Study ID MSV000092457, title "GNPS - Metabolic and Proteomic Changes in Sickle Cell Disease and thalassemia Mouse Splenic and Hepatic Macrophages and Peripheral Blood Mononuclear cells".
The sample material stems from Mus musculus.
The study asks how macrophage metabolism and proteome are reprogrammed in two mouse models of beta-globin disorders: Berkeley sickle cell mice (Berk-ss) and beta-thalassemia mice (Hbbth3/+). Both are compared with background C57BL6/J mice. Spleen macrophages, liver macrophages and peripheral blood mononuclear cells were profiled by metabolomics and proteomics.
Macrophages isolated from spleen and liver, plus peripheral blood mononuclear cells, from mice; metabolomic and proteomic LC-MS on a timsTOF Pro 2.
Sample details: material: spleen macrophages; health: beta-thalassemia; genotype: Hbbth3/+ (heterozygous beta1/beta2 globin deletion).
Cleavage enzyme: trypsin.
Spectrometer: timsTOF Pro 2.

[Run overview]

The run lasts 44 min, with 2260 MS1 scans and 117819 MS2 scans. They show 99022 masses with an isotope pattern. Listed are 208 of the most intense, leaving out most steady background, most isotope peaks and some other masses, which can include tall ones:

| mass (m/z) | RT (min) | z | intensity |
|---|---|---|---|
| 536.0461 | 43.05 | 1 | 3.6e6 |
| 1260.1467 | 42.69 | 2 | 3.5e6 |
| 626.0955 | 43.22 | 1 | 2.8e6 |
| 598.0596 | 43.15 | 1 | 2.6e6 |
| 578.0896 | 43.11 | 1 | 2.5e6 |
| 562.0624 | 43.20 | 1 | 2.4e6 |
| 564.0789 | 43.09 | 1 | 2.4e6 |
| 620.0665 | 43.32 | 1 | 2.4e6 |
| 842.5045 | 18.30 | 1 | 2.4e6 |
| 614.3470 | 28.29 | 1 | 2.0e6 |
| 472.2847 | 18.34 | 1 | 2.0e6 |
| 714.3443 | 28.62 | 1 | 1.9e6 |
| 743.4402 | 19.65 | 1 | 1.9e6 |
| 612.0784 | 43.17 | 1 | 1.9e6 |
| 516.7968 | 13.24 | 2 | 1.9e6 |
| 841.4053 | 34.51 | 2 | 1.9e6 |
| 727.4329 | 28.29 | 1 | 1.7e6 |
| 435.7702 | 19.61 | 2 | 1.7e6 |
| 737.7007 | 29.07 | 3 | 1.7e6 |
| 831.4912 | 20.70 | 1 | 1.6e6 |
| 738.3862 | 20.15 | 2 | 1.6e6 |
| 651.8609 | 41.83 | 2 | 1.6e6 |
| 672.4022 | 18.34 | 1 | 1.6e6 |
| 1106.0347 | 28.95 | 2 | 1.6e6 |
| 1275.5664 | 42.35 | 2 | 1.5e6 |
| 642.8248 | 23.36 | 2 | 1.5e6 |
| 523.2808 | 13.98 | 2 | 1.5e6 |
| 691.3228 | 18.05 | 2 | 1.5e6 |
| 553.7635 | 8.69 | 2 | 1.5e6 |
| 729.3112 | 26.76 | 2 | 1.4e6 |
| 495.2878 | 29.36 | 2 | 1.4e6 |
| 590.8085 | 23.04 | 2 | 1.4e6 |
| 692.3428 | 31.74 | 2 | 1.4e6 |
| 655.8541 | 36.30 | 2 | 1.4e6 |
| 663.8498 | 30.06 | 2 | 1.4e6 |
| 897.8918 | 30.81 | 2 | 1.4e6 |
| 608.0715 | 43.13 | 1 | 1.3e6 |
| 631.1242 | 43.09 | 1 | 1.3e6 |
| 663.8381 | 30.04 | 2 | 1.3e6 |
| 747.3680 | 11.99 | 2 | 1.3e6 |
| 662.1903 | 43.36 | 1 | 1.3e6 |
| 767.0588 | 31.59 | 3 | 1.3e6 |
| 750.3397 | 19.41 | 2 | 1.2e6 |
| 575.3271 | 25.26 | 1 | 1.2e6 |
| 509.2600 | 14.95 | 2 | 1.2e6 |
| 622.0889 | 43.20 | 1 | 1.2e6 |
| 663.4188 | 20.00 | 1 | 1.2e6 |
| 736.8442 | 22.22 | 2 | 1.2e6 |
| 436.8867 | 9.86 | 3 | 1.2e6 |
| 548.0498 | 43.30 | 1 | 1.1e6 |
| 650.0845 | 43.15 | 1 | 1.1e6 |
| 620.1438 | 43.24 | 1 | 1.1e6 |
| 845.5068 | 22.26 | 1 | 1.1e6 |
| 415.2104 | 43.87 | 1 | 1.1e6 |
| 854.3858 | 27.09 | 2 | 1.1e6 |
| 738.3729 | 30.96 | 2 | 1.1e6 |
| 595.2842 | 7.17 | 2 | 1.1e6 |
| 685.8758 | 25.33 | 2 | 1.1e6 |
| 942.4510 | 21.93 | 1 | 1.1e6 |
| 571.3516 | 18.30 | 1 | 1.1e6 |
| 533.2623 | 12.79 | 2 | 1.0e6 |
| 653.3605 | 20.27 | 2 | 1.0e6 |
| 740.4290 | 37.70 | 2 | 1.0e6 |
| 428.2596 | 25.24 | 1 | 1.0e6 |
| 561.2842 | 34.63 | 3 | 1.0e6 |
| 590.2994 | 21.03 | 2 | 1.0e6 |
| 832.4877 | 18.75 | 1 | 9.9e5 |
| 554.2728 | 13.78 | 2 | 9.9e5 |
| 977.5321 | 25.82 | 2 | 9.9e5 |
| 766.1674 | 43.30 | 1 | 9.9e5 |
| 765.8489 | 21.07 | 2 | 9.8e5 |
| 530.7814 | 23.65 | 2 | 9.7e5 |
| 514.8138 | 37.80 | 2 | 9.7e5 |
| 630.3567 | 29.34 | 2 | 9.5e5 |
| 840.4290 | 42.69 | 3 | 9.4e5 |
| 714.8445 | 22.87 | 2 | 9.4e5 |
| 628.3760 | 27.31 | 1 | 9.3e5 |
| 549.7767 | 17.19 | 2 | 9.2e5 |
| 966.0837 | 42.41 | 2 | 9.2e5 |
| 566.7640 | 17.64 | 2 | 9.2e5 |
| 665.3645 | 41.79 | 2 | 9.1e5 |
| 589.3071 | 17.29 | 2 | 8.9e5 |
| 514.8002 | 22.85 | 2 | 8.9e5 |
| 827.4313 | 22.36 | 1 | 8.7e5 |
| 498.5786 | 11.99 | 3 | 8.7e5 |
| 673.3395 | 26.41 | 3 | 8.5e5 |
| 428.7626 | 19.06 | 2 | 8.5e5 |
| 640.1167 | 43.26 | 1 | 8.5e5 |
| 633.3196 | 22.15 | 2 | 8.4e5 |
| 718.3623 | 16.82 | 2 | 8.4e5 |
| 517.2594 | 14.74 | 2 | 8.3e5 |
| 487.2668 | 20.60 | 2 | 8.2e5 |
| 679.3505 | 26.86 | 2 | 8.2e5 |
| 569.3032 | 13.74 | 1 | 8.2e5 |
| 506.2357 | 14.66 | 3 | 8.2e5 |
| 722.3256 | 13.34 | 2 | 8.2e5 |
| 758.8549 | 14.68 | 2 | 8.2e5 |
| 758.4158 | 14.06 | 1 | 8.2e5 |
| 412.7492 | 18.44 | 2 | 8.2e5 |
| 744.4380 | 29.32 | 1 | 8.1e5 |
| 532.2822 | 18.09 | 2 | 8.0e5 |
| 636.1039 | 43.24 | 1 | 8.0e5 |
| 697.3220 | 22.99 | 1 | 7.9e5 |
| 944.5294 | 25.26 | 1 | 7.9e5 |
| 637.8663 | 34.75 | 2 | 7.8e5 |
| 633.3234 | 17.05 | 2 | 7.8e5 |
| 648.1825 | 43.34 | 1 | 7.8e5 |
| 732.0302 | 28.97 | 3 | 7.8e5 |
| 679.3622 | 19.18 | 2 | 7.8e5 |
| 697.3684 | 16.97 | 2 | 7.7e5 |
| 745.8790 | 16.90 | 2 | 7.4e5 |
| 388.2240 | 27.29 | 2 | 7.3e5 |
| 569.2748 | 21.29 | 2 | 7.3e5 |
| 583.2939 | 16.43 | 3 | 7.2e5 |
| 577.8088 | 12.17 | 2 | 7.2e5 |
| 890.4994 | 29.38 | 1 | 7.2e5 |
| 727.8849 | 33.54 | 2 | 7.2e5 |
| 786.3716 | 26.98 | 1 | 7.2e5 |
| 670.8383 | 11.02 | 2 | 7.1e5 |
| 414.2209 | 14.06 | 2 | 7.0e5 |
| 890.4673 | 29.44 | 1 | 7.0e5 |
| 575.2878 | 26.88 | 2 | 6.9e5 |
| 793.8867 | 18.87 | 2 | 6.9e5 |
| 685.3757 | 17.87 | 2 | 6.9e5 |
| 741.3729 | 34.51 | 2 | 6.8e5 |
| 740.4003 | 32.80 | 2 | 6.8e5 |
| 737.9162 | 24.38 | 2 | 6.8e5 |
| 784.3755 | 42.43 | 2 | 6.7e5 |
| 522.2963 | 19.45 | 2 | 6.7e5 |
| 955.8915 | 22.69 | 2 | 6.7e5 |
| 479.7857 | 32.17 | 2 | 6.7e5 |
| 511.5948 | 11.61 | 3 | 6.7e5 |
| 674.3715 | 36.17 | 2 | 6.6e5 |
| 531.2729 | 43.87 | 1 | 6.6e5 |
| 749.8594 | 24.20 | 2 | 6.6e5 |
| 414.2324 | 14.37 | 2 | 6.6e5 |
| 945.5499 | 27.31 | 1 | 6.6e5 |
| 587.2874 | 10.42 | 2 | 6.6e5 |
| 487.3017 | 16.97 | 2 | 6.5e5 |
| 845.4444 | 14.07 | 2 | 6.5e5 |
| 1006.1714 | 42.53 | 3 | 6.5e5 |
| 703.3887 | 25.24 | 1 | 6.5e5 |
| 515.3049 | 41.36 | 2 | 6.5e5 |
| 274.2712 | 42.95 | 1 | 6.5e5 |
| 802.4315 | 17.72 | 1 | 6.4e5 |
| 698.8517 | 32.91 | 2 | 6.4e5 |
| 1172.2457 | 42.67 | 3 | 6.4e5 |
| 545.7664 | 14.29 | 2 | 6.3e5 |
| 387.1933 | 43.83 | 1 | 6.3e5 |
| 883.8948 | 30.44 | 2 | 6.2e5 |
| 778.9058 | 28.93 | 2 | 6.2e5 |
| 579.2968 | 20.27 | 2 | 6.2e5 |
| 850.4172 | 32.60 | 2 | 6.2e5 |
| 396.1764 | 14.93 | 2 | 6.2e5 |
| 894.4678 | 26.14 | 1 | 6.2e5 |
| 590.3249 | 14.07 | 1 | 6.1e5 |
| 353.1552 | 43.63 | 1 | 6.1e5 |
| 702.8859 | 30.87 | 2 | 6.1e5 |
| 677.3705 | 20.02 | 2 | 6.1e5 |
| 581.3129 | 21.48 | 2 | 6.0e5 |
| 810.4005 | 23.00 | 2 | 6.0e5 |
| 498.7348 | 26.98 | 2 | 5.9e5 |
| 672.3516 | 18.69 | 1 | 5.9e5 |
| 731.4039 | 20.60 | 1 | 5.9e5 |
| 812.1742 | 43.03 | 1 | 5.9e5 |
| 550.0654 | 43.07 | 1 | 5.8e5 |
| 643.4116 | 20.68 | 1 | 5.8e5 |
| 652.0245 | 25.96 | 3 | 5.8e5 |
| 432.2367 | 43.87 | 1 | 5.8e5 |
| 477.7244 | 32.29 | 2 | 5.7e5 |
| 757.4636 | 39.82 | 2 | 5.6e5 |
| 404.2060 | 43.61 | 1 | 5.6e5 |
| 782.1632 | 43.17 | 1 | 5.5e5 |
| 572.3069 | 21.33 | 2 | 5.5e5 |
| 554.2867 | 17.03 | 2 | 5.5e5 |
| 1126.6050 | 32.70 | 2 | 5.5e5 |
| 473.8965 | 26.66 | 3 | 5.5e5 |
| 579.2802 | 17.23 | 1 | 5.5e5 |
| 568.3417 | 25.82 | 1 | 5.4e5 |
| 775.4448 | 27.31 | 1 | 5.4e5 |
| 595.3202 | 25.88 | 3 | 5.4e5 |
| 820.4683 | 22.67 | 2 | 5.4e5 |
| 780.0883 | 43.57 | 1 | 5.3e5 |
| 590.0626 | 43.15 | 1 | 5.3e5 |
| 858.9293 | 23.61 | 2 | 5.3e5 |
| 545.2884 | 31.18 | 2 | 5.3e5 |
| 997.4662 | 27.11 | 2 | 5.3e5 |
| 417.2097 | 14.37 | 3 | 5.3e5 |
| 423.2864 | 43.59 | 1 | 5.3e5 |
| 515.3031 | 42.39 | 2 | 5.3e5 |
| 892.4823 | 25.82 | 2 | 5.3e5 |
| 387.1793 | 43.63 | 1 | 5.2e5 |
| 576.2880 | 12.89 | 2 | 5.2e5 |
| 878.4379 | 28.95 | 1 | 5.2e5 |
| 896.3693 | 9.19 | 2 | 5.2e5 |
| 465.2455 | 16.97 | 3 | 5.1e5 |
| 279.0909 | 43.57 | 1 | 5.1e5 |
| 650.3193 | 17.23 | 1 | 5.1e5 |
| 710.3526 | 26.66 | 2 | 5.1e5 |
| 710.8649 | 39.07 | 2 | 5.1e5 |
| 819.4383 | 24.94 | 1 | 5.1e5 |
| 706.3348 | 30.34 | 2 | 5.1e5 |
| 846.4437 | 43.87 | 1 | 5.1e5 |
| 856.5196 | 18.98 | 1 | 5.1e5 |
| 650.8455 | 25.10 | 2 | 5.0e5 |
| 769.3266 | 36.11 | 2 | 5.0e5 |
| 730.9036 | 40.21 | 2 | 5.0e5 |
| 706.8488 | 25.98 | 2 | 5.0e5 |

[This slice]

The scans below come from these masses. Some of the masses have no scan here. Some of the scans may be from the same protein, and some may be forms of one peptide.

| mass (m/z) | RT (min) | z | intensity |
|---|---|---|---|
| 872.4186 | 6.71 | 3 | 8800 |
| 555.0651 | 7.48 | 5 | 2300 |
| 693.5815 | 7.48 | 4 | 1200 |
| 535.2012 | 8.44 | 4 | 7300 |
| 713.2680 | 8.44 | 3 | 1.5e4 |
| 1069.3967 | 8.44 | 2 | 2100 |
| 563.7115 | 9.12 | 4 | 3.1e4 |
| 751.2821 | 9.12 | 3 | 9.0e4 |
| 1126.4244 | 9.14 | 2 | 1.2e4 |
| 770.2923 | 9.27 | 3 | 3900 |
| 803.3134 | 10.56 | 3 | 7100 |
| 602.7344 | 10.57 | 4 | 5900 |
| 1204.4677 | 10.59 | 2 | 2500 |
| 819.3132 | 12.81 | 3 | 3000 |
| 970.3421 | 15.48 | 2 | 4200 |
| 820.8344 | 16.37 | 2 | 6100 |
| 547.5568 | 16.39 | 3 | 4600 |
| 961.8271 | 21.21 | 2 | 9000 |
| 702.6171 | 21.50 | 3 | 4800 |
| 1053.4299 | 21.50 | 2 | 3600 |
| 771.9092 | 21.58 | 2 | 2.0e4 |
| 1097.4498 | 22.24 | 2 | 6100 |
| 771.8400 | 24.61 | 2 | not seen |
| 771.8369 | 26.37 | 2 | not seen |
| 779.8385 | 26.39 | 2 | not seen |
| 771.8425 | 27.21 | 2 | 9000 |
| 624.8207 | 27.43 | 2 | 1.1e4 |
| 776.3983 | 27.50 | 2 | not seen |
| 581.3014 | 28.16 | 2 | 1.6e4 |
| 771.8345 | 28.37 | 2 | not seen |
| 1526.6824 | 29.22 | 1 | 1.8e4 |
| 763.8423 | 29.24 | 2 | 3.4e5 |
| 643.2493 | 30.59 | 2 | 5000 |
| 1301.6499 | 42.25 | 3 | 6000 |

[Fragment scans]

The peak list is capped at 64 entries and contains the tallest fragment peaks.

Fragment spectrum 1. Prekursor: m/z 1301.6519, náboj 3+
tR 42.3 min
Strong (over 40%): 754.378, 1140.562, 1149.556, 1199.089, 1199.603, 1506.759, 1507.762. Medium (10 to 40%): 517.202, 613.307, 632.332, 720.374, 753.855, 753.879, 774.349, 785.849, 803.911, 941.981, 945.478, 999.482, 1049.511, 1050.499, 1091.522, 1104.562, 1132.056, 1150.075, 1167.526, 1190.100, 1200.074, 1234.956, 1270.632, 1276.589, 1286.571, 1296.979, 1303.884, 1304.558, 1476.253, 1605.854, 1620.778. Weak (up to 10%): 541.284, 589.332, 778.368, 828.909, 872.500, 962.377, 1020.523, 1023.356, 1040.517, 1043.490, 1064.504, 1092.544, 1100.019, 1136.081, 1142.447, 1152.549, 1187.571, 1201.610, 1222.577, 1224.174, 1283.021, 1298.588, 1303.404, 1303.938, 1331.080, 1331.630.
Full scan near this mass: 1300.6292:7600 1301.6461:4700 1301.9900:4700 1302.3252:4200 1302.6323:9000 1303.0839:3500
Hits:
1. ETDAVWLATQNHSTLVTETTVVPFLPVNPEYSSTR (60%)
2. anything else (40%)
Labelled peaks:
753.879: y13++
754.378: y13++ iso1
945.478: y17-NH3++
1040.517: b19-H2O++
1049.511: b19++
1091.522: b20-NH3++
1100.019: b20++
1140.562: b21-H2O++
1149.556: y10
1190.100: b22-H2O++
1199.089: b22++
1506.759: y13
1507.762: y13 iso1
1605.854: y14

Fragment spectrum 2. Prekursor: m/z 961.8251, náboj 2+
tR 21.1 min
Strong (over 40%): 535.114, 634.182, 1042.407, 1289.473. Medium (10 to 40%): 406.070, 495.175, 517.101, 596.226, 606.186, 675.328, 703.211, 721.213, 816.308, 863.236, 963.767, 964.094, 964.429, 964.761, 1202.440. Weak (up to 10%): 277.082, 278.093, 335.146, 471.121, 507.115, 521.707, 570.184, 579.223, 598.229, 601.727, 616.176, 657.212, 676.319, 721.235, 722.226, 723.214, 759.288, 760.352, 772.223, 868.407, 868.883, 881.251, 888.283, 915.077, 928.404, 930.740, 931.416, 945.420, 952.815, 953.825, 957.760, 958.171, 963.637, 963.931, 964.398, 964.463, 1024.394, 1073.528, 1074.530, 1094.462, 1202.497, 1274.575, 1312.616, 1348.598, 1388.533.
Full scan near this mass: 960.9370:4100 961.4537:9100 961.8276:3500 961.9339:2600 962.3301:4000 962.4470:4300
Hits:
1. C[Pyro-carbamidomethyl]DM[Oxidation]EVSC[Carbamidomethyl]PEGYTC[Carbamidomethyl]C[Carbamidomethyl]R (75%)
2. anything else (25%)
Labelled peaks:
277.082: internal M[Oxidation]E
335.146: y2
406.070: b3
495.175: y3
517.101: b4-H2O
521.707: y8++
535.114: b4
570.184: b5-CH4SO
596.226: y4
601.727: y9++
606.186: a5
616.176: b5-H2O
634.182: b5
657.212: b6-CH4SO
703.211: b6-H2O
721.213: b6
759.288: y5
816.308: y6
863.236: b7-H2O
881.251: b7
952.815: p-H2O++
1024.394: y8-H2O
1042.407: y8
1202.440: y9
1289.473: y10
1388.533: y11

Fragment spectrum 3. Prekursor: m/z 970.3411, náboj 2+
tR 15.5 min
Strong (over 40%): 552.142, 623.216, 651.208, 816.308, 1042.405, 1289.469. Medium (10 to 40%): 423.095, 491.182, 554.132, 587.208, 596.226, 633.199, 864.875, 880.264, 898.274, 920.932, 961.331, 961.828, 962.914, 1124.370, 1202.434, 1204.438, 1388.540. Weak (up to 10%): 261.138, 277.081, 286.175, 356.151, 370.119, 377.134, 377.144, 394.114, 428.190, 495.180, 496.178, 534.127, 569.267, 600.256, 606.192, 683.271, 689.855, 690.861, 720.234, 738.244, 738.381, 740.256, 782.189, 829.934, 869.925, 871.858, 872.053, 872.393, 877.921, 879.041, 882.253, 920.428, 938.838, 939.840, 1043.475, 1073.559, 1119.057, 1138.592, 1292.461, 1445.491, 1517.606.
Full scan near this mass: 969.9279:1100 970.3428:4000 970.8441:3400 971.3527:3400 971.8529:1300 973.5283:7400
Hits:
1. C[Carbamidomethyl]DM[Oxidation]EVSC[Carbamidomethyl]PEGYTC[Carbamidomethyl]C[Carbamidomethyl]R (99%)
Labelled peaks:
423.095: b3
491.182: internal DM[Oxidation]EV
495.180: y3
534.127: b4-H2O
552.142: b4
587.208: b5-CH4SO
596.226: y4
623.216: a5
633.199: b5-H2O
651.208: b5
720.234: b6-H2O
738.244: b6
816.308: y6
880.264: b7-H2O
898.274: b7
961.331: p-H2O++
961.828: p-NH3++
1042.405: y8
1124.370: b9
1202.434: y9
1289.469: y10
1388.540: y11
1445.491: b12

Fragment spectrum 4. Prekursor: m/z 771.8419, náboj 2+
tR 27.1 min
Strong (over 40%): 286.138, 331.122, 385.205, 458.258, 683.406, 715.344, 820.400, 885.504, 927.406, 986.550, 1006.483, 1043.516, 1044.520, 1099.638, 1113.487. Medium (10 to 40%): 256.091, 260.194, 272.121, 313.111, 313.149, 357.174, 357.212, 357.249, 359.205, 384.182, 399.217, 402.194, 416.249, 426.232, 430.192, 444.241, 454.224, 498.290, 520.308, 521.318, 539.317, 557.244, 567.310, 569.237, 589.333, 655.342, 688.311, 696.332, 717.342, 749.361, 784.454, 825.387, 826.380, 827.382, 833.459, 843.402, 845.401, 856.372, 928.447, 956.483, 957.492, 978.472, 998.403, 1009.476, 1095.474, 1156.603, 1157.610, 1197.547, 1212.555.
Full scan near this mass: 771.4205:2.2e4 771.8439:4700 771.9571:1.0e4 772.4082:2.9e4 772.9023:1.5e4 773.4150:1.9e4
Hits:
1. DSAGVWAC[Carbamidomethyl]C[Carbamidomethyl]P[Oxidation]YLK (70%)
2. anything else (30%)
Labelled peaks:
256.091: b3-H2O
260.194: y2
313.111: b4-H2O
331.122: b4
402.194: a5
430.192: b5
557.244: y8++
696.332: y5
856.372: y6
927.406: y7
1113.487: y8
1212.555: y9

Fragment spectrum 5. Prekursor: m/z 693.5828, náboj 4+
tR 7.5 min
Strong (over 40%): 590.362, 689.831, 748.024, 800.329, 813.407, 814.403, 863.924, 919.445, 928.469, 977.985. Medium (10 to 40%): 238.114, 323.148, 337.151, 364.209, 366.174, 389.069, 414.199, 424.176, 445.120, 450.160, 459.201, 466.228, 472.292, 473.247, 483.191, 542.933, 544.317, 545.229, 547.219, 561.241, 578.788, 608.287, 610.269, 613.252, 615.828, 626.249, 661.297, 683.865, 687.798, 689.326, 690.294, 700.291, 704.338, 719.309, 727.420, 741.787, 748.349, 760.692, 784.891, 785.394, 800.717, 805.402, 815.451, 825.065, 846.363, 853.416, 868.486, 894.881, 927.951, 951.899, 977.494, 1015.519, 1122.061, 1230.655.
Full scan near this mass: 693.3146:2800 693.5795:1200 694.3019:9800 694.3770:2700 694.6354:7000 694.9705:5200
Hits:
1. QATASAC[Carbamidomethyl]QVQTGSDHKDTASHSSLKR (90%)
Labelled peaks:
364.209: y6++
459.201: internal AC[Carbamidomethyl]QV
590.362: y5
683.865: y12++
689.326: p-NH3++++
690.294: b7
727.420: y6
748.024: y20+++
784.891: y14++
785.394: y14++ iso1
800.329: b8-H2O
800.717: y22+++
813.407: y15++
863.924: y16++
919.445: y17-NH3++
927.951: y17++
977.494: y18++

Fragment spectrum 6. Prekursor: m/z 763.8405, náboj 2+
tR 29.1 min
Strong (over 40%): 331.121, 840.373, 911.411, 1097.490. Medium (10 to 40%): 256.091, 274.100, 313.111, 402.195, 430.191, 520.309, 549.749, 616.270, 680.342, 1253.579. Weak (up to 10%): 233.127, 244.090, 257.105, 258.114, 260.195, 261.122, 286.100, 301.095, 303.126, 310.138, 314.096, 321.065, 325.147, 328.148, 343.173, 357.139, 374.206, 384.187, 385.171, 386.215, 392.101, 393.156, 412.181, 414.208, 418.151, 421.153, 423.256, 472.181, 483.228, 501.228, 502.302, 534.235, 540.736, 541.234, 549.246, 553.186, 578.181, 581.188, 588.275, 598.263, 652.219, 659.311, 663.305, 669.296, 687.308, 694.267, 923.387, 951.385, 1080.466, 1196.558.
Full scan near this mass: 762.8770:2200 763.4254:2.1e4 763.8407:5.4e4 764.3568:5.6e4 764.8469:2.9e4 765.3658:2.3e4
Hits:
1. DSAGVWAC[Carbamidomethyl]C[Carbamidomethyl]PYLK (99%)
Labelled peaks:
233.127: internal PY-CO
256.091: b3-H2O
260.195: y2
261.122: internal PY
274.100: b3
303.126: a4
313.111: b4-H2O
321.065: internal C[Carbamidomethyl]C[Carbamidomethyl]
331.121: b4
343.173: internal GVW
374.206: internal PYL
402.195: a5
412.181: b5-H2O
418.151: internal WAC[Carbamidomethyl]
421.153: internal C[Carbamidomethyl]PY
423.256: y3
430.191: b5
502.302: y4-H2O
520.309: y4
534.235: internal C[Carbamidomethyl]PYL
540.736: y8-NH3++
541.234: y8-NH3++ iso1
549.246: y8++
549.749: y8++ iso1
578.181: internal WAC[Carbamidomethyl]C[Carbamidomethyl]
588.275: a6
598.263: b6-H2O
616.270: b6
659.311: a7
663.305: y5-NH3
669.296: b7-H2O
680.342: y5
687.308: b7
840.373: y6
911.411: y7
1080.466: y8-NH3
1097.490: y8
1196.558: y9
1253.579: y10

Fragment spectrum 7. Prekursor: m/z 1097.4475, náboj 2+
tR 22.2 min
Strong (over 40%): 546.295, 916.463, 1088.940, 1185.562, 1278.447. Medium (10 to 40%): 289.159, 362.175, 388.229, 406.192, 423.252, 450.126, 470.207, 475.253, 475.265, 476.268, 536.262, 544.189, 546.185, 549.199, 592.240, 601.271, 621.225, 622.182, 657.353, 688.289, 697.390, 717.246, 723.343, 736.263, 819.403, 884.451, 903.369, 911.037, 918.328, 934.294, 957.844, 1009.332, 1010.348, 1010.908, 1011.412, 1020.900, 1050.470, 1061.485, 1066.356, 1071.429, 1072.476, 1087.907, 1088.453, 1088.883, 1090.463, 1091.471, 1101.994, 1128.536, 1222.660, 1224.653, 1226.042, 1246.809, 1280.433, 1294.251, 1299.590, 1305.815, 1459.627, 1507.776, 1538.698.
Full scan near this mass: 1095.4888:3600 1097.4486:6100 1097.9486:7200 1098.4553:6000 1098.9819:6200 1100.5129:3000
Hits:
1. SSDVC[Carbamidomethyl]ADC[Carbamidomethyl]NGPDPSWASVNR (99%)
Labelled peaks:
289.159: y2
388.229: y3
475.265: y4
546.295: y5
549.199: b5
717.246: b7-H2O
819.403: y7
903.369: y16++
916.463: y8
1009.332: b9
1066.356: b10
1088.453: p-H2O++
1088.940: p-NH3++
1128.536: y10
1185.562: y11
1278.447: b12
1299.590: y12
1459.627: y13

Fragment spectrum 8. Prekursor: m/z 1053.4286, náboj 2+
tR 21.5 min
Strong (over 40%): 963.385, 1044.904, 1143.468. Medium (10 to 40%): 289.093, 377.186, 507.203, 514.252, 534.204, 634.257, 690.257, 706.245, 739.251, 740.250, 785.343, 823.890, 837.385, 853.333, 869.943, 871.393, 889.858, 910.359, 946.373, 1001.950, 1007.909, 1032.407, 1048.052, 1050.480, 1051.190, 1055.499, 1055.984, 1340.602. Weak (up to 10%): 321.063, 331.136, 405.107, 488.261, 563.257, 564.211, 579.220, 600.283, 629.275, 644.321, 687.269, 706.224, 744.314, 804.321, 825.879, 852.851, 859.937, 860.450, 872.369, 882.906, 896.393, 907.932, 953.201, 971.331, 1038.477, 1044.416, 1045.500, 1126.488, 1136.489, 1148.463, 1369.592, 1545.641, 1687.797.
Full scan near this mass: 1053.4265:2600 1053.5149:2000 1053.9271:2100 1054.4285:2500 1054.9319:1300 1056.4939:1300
Hits:
1. GSWAC[Carbamidomethyl]C[Carbamidomethyl]QLPHAVC[Carbamidomethyl]C[Carbamidomethyl]EDR (90%)
Labelled peaks:
405.107: internal C[Carbamidomethyl]ED
579.220: y4
739.251: y5
963.385: b8
1044.416: p-H2O++
1044.904: p-NH3++
1143.468: y9

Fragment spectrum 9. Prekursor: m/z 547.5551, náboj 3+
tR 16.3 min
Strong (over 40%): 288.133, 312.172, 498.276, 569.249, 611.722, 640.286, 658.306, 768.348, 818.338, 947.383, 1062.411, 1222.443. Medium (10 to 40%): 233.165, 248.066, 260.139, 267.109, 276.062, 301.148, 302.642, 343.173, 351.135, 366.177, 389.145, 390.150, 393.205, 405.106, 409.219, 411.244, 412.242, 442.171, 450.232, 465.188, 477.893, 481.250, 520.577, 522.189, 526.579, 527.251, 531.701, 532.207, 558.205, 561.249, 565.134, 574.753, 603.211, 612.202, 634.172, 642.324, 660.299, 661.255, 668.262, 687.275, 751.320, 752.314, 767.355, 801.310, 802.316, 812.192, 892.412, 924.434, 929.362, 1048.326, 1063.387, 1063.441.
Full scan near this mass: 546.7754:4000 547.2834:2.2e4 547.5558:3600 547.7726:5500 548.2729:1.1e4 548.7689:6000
Hits:
1. GTFIC[Carbamidomethyl]DEC[Carbamidomethyl]C[Carbamidomethyl]SVHR (99%)
Labelled peaks:
276.062: internal C[Carbamidomethyl]D
288.133: b3-H2O
312.172: y2
389.145: internal IC[Carbamidomethyl]D
405.106: internal C[Carbamidomethyl]DE
411.244: y3
465.188: y7-H2O++
481.250: y4-NH3
498.276: y4
531.701: y8++
532.207: y8++ iso1
561.249: b5-H2O
565.134: internal C[Carbamidomethyl]DEC[Carbamidomethyl]
603.211: y9-NH3++
611.722: y9++
658.306: y5
668.262: y10++
801.310: y6-NH3
802.316: y6-NH3 iso1
818.338: y6
929.362: y7-H2O
947.383: y7
1062.411: y8
1222.443: y9

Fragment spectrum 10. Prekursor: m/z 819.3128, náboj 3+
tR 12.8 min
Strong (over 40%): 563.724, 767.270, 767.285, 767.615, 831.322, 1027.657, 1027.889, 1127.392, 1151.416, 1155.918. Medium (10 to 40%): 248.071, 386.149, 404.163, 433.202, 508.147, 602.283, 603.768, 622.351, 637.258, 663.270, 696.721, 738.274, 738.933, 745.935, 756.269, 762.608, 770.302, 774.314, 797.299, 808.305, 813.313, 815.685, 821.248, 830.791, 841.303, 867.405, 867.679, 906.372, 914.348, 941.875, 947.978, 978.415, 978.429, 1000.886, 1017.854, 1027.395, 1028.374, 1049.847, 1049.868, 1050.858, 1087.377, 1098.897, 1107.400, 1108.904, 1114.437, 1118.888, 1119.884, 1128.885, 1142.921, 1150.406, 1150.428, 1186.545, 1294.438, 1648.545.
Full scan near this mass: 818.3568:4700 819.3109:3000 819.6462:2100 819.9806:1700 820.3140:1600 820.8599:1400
Hits:
1. GVSC[Carbamidomethyl]GDGYHC[Carbamidomethyl]C[Carbamidomethyl]PQGFHC[Carbamidomethyl]SADGK (60%)
2. anything else (40%)
Labelled peaks:
386.149: b4-H2O
404.163: b4
637.258: y6
738.274: y19+++
767.285: y20+++
767.615: y20+++ iso1
774.314: y7
813.313: p-H2O+++
978.415: y9
1150.428: y20++

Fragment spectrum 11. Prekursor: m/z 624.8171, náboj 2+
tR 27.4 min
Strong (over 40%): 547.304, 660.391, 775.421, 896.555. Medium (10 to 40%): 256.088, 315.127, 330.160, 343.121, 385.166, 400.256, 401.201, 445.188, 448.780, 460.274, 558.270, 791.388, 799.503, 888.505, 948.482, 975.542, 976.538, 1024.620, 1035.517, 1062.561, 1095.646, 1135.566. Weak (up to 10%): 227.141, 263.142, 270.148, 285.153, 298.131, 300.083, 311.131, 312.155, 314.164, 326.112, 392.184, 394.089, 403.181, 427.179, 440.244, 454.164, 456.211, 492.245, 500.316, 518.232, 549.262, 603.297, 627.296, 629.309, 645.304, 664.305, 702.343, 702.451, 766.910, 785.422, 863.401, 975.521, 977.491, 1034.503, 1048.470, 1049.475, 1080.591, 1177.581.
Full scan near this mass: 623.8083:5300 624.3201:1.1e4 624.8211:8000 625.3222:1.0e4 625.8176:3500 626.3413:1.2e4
Hits:
1. ADSSLDLSELAK (99%)
Labelled peaks:
256.088: b3-H2O
343.121: b4-H2O
401.201: internal SELA
403.181: internal DSSL
456.211: b5-H2O
460.274: y4
547.304: y5
660.391: y6
702.343: b7
775.421: y7
888.505: y8
975.542: y9
1062.561: y10
1177.581: y11

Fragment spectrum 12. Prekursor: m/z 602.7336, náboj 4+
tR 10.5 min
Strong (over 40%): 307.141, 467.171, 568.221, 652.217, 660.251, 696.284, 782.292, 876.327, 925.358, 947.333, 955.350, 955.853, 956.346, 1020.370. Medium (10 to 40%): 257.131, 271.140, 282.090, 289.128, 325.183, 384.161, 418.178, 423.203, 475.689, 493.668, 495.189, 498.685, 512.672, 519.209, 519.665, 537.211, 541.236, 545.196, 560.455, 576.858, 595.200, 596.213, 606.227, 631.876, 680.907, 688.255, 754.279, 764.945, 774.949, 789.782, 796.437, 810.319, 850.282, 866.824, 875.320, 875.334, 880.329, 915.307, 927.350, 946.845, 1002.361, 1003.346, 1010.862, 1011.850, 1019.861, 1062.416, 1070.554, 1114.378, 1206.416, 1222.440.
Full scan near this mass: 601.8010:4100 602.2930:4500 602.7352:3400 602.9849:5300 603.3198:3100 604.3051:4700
Hits:
1. VGNVEC[Carbamidomethyl]GEGHFC[Carbamidomethyl]HDNQTC[Carbamidomethyl]C[Carbamidomethyl]K (99%)
Labelled peaks:
271.140: b3
307.141: y2
467.171: y3
568.221: y4
696.284: y5
782.292: y12++
810.319: y6
866.824: y14-NH3++
875.334: y14++
925.358: y7
946.845: y15-NH3++
955.350: y15++
955.853: y15++ iso1
956.346: y15++ iso2
1010.862: y16-H2O++
1019.861: y16++
1020.370: y16++ iso1
1062.416: y8
1222.440: y9

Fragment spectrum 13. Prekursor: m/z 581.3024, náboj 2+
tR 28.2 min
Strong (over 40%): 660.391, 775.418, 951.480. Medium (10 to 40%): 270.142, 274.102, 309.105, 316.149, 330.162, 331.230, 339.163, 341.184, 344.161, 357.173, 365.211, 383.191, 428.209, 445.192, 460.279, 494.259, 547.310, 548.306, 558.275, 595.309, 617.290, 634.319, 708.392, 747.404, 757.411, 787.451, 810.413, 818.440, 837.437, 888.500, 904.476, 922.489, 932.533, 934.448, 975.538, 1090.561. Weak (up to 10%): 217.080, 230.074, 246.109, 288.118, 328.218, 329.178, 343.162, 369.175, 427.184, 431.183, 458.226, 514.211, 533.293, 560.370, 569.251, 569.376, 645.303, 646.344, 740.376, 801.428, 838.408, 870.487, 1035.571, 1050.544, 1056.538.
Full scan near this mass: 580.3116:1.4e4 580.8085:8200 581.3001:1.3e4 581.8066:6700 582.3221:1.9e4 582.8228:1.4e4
Hits:
1. ADSLDLSELAK (99%)
Labelled peaks:
246.109: a3
274.102: b3
316.149: internal DSL
331.230: y3
369.175: b4-H2O
445.192: internal DLSE
460.279: y4
547.310: y5
660.391: y6
757.411: y7-H2O
775.418: y7
870.487: y8-H2O
888.500: y8
975.538: y9
1090.561: y10

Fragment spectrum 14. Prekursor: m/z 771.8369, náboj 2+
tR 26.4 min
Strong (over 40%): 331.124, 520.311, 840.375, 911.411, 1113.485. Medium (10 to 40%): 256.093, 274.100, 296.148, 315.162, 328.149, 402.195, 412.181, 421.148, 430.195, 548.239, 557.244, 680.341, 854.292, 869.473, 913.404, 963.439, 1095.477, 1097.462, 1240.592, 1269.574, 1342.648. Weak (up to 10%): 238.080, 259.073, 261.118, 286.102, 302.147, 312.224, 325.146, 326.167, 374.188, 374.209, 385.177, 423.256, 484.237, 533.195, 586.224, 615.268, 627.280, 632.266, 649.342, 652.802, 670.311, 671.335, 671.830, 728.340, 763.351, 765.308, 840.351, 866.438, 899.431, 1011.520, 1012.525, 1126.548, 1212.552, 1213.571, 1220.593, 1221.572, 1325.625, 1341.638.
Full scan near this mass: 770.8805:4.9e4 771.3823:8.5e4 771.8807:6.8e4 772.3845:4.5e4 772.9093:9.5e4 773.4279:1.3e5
Against scan 6, this peptide measures about 15.99 Da heavier. Recurring here: that scan's b3, b4, b5, y3, y4, y5, y6 and y7. Moved by the same mass, divided by the ion's charge: scan 6's b6 to 632.266, y8 to 1113.485, y8++ to 557.244, y9 to 1212.552, y10 to 1269.574.
Hits:
1. DSAGVW[Oxidation]AC[Carbamidomethyl]C[Carbamidomethyl]PYLK (90%)
Labelled peaks:
256.093: b3-H2O
274.100: b3
302.147: internal VW[Oxidation]
331.124: b4
374.209: internal PYL
402.195: a5
412.181: b5-H2O
423.256: y3
430.195: b5
520.311: y4
557.244: y8++
632.266: b6
680.341: y5
840.375: y6
911.411: y7
1113.485: y8
1212.552: y9
1269.574: y10

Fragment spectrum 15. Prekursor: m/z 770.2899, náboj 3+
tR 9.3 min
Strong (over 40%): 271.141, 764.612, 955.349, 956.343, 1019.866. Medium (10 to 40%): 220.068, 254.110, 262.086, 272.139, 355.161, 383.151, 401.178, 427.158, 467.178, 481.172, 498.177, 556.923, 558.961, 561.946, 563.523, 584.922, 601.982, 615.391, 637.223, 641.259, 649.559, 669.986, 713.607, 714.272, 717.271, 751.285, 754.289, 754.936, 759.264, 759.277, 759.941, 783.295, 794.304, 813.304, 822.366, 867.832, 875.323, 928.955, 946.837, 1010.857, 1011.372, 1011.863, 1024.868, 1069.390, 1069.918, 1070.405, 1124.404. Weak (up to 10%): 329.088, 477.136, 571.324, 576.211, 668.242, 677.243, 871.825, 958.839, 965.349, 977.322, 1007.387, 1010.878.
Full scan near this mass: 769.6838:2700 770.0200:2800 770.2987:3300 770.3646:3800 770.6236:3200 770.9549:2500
Against scan 12, the neutral mass is about 99.06 Da lighter. Recurring here: that scan's y3, y14++, y15++ and y16++.
Hits:
1. GNVEC[Carbamidomethyl]GEGHFC[Carbamidomethyl]HDNQTC[Carbamidomethyl]C[Carbamidomethyl]K (75%)
2. anything else (25%)
Labelled peaks:
254.110: b3-NH3
271.141: b3
383.151: b4-NH3
467.178: y3
751.285: y18+++
764.612: p-NH3+++
875.323: y14++
946.837: y15-NH3++
955.349: y15++
1010.857: y16-H2O++
1011.372: y16-NH3++
1019.866: y16++
1069.390: y17++
1070.405: b10-NH3

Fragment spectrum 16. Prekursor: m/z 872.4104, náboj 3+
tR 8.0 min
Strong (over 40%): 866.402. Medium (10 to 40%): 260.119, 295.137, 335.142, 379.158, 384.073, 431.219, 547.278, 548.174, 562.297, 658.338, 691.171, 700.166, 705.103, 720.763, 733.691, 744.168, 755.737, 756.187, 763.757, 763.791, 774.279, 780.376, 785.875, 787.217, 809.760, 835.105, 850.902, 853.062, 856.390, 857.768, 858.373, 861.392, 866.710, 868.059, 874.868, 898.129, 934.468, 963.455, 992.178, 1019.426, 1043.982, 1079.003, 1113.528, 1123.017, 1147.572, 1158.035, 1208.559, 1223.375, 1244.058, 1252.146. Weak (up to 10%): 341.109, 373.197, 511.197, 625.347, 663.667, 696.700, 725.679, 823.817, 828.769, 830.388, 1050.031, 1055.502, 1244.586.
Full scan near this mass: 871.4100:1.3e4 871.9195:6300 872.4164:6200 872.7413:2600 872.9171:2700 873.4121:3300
Hits:
1. QATASAC[Carbamidomethyl]QVQTGSDHKDTASHSSLK (90%)
Labelled peaks:
785.875: y15++
866.402: p-H2O+++
1079.003: y20++
1158.035: y22++
1208.559: y23++

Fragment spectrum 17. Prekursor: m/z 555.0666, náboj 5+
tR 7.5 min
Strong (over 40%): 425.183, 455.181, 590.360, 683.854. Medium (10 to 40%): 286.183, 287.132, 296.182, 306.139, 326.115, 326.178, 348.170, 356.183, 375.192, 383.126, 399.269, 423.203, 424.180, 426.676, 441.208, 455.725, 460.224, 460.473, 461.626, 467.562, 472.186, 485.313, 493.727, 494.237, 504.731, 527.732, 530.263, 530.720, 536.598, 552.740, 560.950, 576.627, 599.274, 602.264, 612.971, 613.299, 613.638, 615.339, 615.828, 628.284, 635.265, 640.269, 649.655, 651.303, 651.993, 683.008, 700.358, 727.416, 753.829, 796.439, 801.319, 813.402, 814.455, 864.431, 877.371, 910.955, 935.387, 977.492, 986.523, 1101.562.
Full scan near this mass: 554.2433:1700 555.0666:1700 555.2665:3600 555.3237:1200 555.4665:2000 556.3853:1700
Same neutral mass as scan 5, at another charge and at about the same time. Recurring here: scan 5's y5, y6, y12++, y15++ and y18++.
Hits:
1. QATASAC[Carbamidomethyl]QVQTGSDHKDTASHSSLKR (90%)
Labelled peaks:
286.183: y2-NH3
287.132: internal QTG
399.269: y3-NH3
441.208: b5-H2O
485.313: y4-H2O
530.263: b6
590.360: y5
615.339: y11++
651.993: y18+++
683.854: y12++
727.416: y6
796.439: y7-H2O
801.319: b8-NH3
813.402: y15++
814.455: y7
935.387: b18-NH3++
977.492: y18++
986.523: y9
1101.562: y10

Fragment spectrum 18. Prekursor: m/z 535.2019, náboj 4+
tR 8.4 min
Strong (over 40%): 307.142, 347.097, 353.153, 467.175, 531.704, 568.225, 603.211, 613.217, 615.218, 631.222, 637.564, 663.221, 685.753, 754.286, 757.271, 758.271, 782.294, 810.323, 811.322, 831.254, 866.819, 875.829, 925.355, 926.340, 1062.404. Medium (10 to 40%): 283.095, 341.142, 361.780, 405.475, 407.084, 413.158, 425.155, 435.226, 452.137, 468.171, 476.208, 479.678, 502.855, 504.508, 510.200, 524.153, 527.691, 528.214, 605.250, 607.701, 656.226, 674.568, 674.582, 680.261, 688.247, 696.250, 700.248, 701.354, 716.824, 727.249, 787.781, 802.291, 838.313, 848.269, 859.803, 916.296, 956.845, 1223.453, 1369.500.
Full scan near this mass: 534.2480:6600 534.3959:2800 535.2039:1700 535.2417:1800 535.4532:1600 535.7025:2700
Against scan 12, the neutral mass is about 270.13 Da lighter. Shared peaks include that scan's y2, y3, y4, y6, y7, y8 and y12++.
Hits:
1. VEC[Carbamidomethyl]GEGHFC[Carbamidomethyl]HDNQTC[Carbamidomethyl]C[Carbamidomethyl]K (99%)
Labelled peaks:
307.142: y2
467.175: y3
502.855: y11+++
531.704: y8++
568.225: y4
603.211: y9-NH3++
782.294: y12++
810.323: y6
838.313: y13-NH3++
866.819: y14-NH3++
925.355: y7
1062.404: y8
1369.500: y10

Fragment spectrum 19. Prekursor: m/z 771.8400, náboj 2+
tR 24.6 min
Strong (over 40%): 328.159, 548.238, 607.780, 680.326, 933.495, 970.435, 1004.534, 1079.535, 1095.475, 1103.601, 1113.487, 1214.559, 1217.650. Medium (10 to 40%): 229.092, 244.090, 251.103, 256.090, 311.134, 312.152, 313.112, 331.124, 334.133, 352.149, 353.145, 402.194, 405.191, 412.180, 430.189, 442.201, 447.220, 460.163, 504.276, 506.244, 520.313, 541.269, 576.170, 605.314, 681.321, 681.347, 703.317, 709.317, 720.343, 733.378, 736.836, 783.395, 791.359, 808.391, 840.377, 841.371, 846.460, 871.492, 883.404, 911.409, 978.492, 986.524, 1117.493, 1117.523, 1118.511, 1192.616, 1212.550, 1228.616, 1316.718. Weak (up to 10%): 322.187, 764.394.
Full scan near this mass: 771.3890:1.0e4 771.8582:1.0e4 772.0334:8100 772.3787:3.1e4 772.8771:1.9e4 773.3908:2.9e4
Hits:
1. DSAGVW[Oxidation]AC[Carbamidomethyl]C[Carbamidomethyl]PYLK (40%)
2. anything else (60%)
Labelled peaks:
256.090: b3-H2O
313.112: b4-H2O
331.124: b4
412.180: b5-H2O
430.189: b5
520.313: y4
840.377: y6
911.409: y7
1113.487: y8
1212.550: y9

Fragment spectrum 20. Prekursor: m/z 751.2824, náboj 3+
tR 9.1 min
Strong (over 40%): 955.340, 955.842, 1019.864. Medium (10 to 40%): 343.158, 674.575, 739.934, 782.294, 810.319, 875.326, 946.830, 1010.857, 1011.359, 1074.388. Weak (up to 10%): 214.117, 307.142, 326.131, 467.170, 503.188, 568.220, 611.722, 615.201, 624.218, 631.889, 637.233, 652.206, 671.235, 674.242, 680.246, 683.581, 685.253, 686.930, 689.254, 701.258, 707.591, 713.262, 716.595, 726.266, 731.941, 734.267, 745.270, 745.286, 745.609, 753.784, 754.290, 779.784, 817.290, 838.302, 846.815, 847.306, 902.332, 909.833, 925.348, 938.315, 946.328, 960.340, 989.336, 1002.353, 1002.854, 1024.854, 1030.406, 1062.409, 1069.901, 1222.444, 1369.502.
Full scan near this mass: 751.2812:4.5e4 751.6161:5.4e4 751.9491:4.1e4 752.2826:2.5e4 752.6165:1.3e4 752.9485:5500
Relative to scan 18, the neutral mass is about 114.05 Da heavier. Shared peaks include that scan's y2, y3, y4, y6, y7, y8, y10 and y12++.
Hits:
1. NVEC[Carbamidomethyl]GEGHFC[Carbamidomethyl]HDNQTC[Carbamidomethyl]C[Carbamidomethyl]K (99%)
Labelled peaks:
214.117: b2
307.142: y2
326.131: b3-NH3
343.158: b3
467.170: y3
503.188: b4
568.220: y4
611.722: y9++
637.233: y15+++
680.246: y16+++
685.253: y10++
689.254: b6
713.262: y17+++
745.270: y11-NH3++
745.609: p-NH3+++
753.784: y11++
754.290: y11++ iso1
782.294: y12++
810.319: y6
838.302: y13-NH3++
846.815: y13++
875.326: y14++
925.348: y7
946.328: y15-H2O++
946.830: y15-NH3++
955.340: y15++
955.842: y15++ iso1
1010.857: y16-H2O++
1011.359: y16-NH3++
1019.864: y16++
1030.406: b9
1062.409: y8
1222.444: y9
1369.502: y10

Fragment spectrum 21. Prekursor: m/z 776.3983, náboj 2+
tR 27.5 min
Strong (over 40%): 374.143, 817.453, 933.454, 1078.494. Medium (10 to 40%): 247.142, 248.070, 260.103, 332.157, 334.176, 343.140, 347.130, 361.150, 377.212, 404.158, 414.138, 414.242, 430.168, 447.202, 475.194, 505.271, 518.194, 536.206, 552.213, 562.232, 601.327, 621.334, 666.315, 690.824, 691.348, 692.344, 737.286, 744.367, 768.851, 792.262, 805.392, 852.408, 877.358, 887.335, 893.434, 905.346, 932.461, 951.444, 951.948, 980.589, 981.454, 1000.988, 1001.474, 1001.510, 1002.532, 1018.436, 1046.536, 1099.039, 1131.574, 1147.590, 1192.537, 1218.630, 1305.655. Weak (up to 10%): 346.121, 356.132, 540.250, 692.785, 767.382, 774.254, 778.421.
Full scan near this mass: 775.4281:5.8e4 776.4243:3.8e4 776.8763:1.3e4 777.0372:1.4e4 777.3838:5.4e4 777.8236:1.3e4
Hits:
1. VFSATLQNWQTTR (99%)
Labelled peaks:
247.142: b2
334.176: b3
377.212: y3
505.271: y4
601.327: b6-H2O
691.348: y5
767.382: p-H2O++
805.392: y6
933.454: y7
1046.536: y8
1147.590: y9
1218.630: y10
1305.655: y11

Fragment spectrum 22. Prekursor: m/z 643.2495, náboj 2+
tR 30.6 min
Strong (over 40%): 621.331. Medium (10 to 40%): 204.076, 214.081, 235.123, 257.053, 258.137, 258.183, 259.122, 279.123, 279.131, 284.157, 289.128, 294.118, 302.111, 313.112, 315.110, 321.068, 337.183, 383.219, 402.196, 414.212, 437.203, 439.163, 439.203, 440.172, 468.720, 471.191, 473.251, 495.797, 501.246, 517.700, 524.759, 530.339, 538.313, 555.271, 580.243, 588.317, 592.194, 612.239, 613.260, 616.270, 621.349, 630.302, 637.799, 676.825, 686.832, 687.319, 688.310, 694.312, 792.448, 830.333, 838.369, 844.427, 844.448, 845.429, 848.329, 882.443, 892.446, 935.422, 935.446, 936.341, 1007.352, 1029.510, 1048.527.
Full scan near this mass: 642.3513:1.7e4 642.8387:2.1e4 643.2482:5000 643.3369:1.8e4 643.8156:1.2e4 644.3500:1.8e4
Against scan 6, this peptide measures about 241.18 Da lighter. The peaks in common include that scan's b6 and b7. Shifted by that mass: scan 6's y4 to 279.131 (y2 here), y5 to 439.163 (y3 here).
Hits:
1. DSAGVWAC[Carbamidomethyl]C[Carbamidomethyl]PY (65%)
2. anything else (35%)
Labelled peaks:
279.131: y2
313.112: b4-H2O
439.163: y3
616.270: b6
687.319: b7
1007.352: b9

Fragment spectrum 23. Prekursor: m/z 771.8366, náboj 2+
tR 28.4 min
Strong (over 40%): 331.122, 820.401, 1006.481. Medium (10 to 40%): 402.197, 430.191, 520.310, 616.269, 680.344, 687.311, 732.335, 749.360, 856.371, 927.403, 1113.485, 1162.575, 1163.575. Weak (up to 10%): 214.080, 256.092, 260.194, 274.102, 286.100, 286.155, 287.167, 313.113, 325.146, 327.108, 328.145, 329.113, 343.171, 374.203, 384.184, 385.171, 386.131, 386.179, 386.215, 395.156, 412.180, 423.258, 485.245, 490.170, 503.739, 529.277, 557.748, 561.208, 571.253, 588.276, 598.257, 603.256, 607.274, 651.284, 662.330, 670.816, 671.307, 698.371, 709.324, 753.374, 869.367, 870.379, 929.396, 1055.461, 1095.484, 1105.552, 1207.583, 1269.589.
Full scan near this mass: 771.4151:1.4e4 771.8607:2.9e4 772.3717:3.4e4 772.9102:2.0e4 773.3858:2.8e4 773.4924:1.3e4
Hits:
1. DSAGVWAC[Carbamidomethyl]C[Carbamidomethyl]P[Oxidation]YLK (45%)
2. anything else (55%)
Labelled peaks:
256.092: b3-H2O
260.194: y2
274.102: b3
313.113: b4-H2O
331.122: b4
402.197: a5
412.180: b5-H2O
423.258: y3
430.191: b5
588.276: a6
598.257: b6-H2O
616.269: b6
670.816: y11++
687.311: b7
856.371: y6
927.403: y7
1113.485: y8
1269.589: y10

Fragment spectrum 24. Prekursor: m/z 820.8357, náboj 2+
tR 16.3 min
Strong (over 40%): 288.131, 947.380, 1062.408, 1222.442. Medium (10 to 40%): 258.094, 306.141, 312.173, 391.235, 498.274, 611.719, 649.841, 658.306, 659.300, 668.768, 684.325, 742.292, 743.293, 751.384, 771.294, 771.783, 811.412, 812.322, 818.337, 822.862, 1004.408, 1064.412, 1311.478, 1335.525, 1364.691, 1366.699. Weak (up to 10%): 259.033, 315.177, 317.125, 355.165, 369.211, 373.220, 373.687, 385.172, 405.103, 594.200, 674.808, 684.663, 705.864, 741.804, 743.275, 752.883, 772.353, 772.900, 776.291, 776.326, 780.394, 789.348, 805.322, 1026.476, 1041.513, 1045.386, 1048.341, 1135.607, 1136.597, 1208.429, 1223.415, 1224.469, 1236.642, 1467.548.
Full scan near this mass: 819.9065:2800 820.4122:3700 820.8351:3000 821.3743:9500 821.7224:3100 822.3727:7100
The same neutral mass as scan 9, at another charge and at about the same time. The peaks in common include that scan's y2, y4, y5, y6, y7, y8, y9 and y9++.
Hits:
1. GTFIC[Carbamidomethyl]DEC[Carbamidomethyl]C[Carbamidomethyl]SVHR (99%)
Labelled peaks:
288.131: b3-H2O
306.141: b3
312.173: y2
405.103: internal C[Carbamidomethyl]DE
498.274: y4
611.719: y9++
658.306: y5
741.804: y11++
805.322: b7-H2O
812.322: p-NH3++
818.337: y6
947.380: y7
1045.386: y8-NH3
1062.408: y8
1222.442: y9
1311.478: b11-H2O
1335.525: y10

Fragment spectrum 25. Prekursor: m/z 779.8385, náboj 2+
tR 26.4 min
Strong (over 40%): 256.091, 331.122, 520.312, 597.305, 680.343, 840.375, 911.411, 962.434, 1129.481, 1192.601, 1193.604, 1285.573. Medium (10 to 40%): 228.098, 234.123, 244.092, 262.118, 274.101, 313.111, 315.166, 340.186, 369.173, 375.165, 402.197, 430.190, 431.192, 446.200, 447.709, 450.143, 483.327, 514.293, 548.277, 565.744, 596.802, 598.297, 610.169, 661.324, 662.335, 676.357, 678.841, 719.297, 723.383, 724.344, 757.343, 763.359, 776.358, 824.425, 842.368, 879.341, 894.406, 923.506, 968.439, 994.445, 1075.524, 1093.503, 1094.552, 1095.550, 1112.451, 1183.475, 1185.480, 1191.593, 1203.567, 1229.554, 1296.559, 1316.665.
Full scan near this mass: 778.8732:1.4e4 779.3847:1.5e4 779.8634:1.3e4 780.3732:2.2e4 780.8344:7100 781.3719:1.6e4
Against scan 6, the neutral mass is about 32.00 Da heavier. Recurring here: scan 6's b3, b4, b5, y4, y5, y6 and y7. Moved by the same mass: that scan's b7 to 719.297, y8 to 1129.481, y10 to 1285.573.
Hits:
1. DSAGVW[Dioxidation]AC[Carbamidomethyl]C[Carbamidomethyl]PYLK (90%)
Labelled peaks:
256.091: b3-H2O
274.101: b3
313.111: b4-H2O
315.166: internal SAGV
331.122: b4
375.165: internal GVW[Dioxidation]
402.197: a5
430.190: b5
446.200: internal AGVW[Dioxidation]
450.143: internal W[Dioxidation]AC[Carbamidomethyl]
520.312: y4
680.343: y5
719.297: b7
840.375: y6
879.341: b8
911.411: y7
1112.451: y8-NH3
1129.481: y8
1285.573: y10

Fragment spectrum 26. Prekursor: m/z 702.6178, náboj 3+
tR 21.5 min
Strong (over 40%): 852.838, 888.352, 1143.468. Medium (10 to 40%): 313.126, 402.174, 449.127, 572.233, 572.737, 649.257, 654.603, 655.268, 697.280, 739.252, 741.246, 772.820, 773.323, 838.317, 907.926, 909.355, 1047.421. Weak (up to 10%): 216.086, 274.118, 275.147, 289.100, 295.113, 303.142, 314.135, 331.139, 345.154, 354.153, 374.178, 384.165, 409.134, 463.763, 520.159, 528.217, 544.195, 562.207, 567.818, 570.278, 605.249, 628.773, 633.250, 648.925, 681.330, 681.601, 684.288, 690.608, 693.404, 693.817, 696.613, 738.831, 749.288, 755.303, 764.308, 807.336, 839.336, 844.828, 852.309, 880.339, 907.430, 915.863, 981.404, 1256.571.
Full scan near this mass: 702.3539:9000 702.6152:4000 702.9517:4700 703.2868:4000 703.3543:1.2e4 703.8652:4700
Hits:
1. GSWAC[Carbamidomethyl]C[Carbamidomethyl]QLPHAVC[Carbamidomethyl]C[Carbamidomethyl]EDR (99%)
Labelled peaks:
274.118: internal SW
303.142: a3
313.126: b3-H2O
331.139: b3
345.154: internal SWA
384.165: b4-H2O
402.174: b4
449.127: internal C[Carbamidomethyl]C[Carbamidomethyl]Q
544.195: b5-H2O
562.207: b5
572.233: y9++
572.737: y9++ iso1
628.773: y10++
654.603: y15+++
684.288: y11-NH3++
696.613: p-H2O+++
739.252: y5
755.303: b13-H2O++
764.308: b13++
772.820: y12++
773.323: y12++ iso1
838.317: y6
852.838: y13++
888.352: y14++
909.355: y7
981.404: y15++
1143.468: y9
1256.571: y10

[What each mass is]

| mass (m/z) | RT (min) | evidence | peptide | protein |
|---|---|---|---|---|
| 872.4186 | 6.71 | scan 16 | QATASAC[Carbamidomethyl]QVQTGSDHKDTASHSSLK | Git2 |
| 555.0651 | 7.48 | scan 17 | QATASAC[Carbamidomethyl]QVQTGSDHKDTASHSSLKR | Git2 |
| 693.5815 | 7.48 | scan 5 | QATASAC[Carbamidomethyl]QVQTGSDHKDTASHSSLKR | Git2 |
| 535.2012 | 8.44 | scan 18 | VEC[Carbamidomethyl]GEGHFC[Carbamidomethyl]HDNQTC[Carbamidomethyl]C[Carbamidomethyl]K | Grn |
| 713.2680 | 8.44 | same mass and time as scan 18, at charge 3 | VEC[Carbamidomethyl]GEGHFC[Carbamidomethyl]HDNQTC[Carbamidomethyl]C[Carbamidomethyl]K | Grn |
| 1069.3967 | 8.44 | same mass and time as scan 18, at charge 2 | VEC[Carbamidomethyl]GEGHFC[Carbamidomethyl]HDNQTC[Carbamidomethyl]C[Carbamidomethyl]K | Grn |
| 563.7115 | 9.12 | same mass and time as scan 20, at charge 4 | NVEC[Carbamidomethyl]GEGHFC[Carbamidomethyl]HDNQTC[Carbamidomethyl]C[Carbamidomethyl]K | Grn |
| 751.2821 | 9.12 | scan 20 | NVEC[Carbamidomethyl]GEGHFC[Carbamidomethyl]HDNQTC[Carbamidomethyl]C[Carbamidomethyl]K | Grn |
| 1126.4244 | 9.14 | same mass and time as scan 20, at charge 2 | NVEC[Carbamidomethyl]GEGHFC[Carbamidomethyl]HDNQTC[Carbamidomethyl]C[Carbamidomethyl]K | Grn |
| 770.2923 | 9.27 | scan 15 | GNVEC[Carbamidomethyl]GEGHFC[Carbamidomethyl]HDNQTC[Carbamidomethyl]C[Carbamidomethyl]K (uncertain) | Grn, if the peptide is right |
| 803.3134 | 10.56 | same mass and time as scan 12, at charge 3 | VGNVEC[Carbamidomethyl]GEGHFC[Carbamidomethyl]HDNQTC[Carbamidomethyl]C[Carbamidomethyl]K | Grn |
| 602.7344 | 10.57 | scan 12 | VGNVEC[Carbamidomethyl]GEGHFC[Carbamidomethyl]HDNQTC[Carbamidomethyl]C[Carbamidomethyl]K | Grn |
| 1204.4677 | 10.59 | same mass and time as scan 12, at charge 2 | VGNVEC[Carbamidomethyl]GEGHFC[Carbamidomethyl]HDNQTC[Carbamidomethyl]C[Carbamidomethyl]K | Grn |
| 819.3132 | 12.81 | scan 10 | GVSC[Carbamidomethyl]GDGYHC[Carbamidomethyl]C[Carbamidomethyl]PQGFHC[Carbamidomethyl]SADGK (uncertain) | Grn, if the peptide is right |
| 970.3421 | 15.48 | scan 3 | C[Carbamidomethyl]DM[Oxidation]EVSC[Carbamidomethyl]PEGYTC[Carbamidomethyl]C[Carbamidomethyl]R | Grn |
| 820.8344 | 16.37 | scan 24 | GTFIC[Carbamidomethyl]DEC[Carbamidomethyl]C[Carbamidomethyl]SVHR | Git2 |
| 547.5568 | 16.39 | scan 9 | GTFIC[Carbamidomethyl]DEC[Carbamidomethyl]C[Carbamidomethyl]SVHR | Git2 |
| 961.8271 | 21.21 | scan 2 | C[Pyro-carbamidomethyl]DM[Oxidation]EVSC[Carbamidomethyl]PEGYTC[Carbamidomethyl]C[Carbamidomethyl]R (uncertain) | Grn, if the peptide is right |
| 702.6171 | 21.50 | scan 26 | GSWAC[Carbamidomethyl]C[Carbamidomethyl]QLPHAVC[Carbamidomethyl]C[Carbamidomethyl]EDR | Grn |
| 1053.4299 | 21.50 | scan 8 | GSWAC[Carbamidomethyl]C[Carbamidomethyl]QLPHAVC[Carbamidomethyl]C[Carbamidomethyl]EDR | Grn |
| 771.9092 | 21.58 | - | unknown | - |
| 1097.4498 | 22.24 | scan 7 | SSDVC[Carbamidomethyl]ADC[Carbamidomethyl]NGPDPSWASVNR | Git2 |
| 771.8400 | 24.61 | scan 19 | DSAGVW[Oxidation]AC[Carbamidomethyl]C[Carbamidomethyl]PYLK (only a guess) | Grn, if the peptide is right |
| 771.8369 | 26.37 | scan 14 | DSAGVW[Oxidation]AC[Carbamidomethyl]C[Carbamidomethyl]PYLK | Grn |
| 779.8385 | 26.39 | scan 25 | DSAGVW[Dioxidation]AC[Carbamidomethyl]C[Carbamidomethyl]PYLK | Grn |
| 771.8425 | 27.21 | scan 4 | DSAGVWAC[Carbamidomethyl]C[Carbamidomethyl]P[Oxidation]YLK (uncertain) | Grn, if the peptide is right |
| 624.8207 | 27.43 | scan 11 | ADSSLDLSELAK | a variant or close relative of Git2 |
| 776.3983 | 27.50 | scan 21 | VFSATLQNWQTTR | Xpot |
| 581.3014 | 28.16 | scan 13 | ADSLDLSELAK | Git2 |
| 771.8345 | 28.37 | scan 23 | DSAGVWAC[Carbamidomethyl]C[Carbamidomethyl]P[Oxidation]YLK (only a guess) | Grn, if the peptide is right |
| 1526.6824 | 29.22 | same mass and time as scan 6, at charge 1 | DSAGVWAC[Carbamidomethyl]C[Carbamidomethyl]PYLK | Grn |
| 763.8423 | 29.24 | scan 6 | DSAGVWAC[Carbamidomethyl]C[Carbamidomethyl]PYLK | Grn |
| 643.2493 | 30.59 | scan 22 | DSAGVWAC[Carbamidomethyl]C[Carbamidomethyl]PY (uncertain) | Grn, if the peptide is right |
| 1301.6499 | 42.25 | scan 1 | ETDAVWLATQNHSTLVTETTVVPFLPVNPEYSSTR (uncertain) | Git2, if the peptide is right |

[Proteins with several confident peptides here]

- Scans 3, 6, 8, 12, 14, 18, 20, 25 and 26: 6 peptides of Progranulin (Grn, P28798). These scans cover residues 282-296, 460-476 and 512-544 of its 589 residues. Scans 2, 4, 10, 15, 19, 22 and 23 may belong here too.
- Scans 5, 7, 9, 11, 13, 16, 17 and 24: 6 peptides of ARF GTPase-activating protein GIT2 (Git2, Q9JLQ2) or of its close relatives. Scan 1 may belong here too.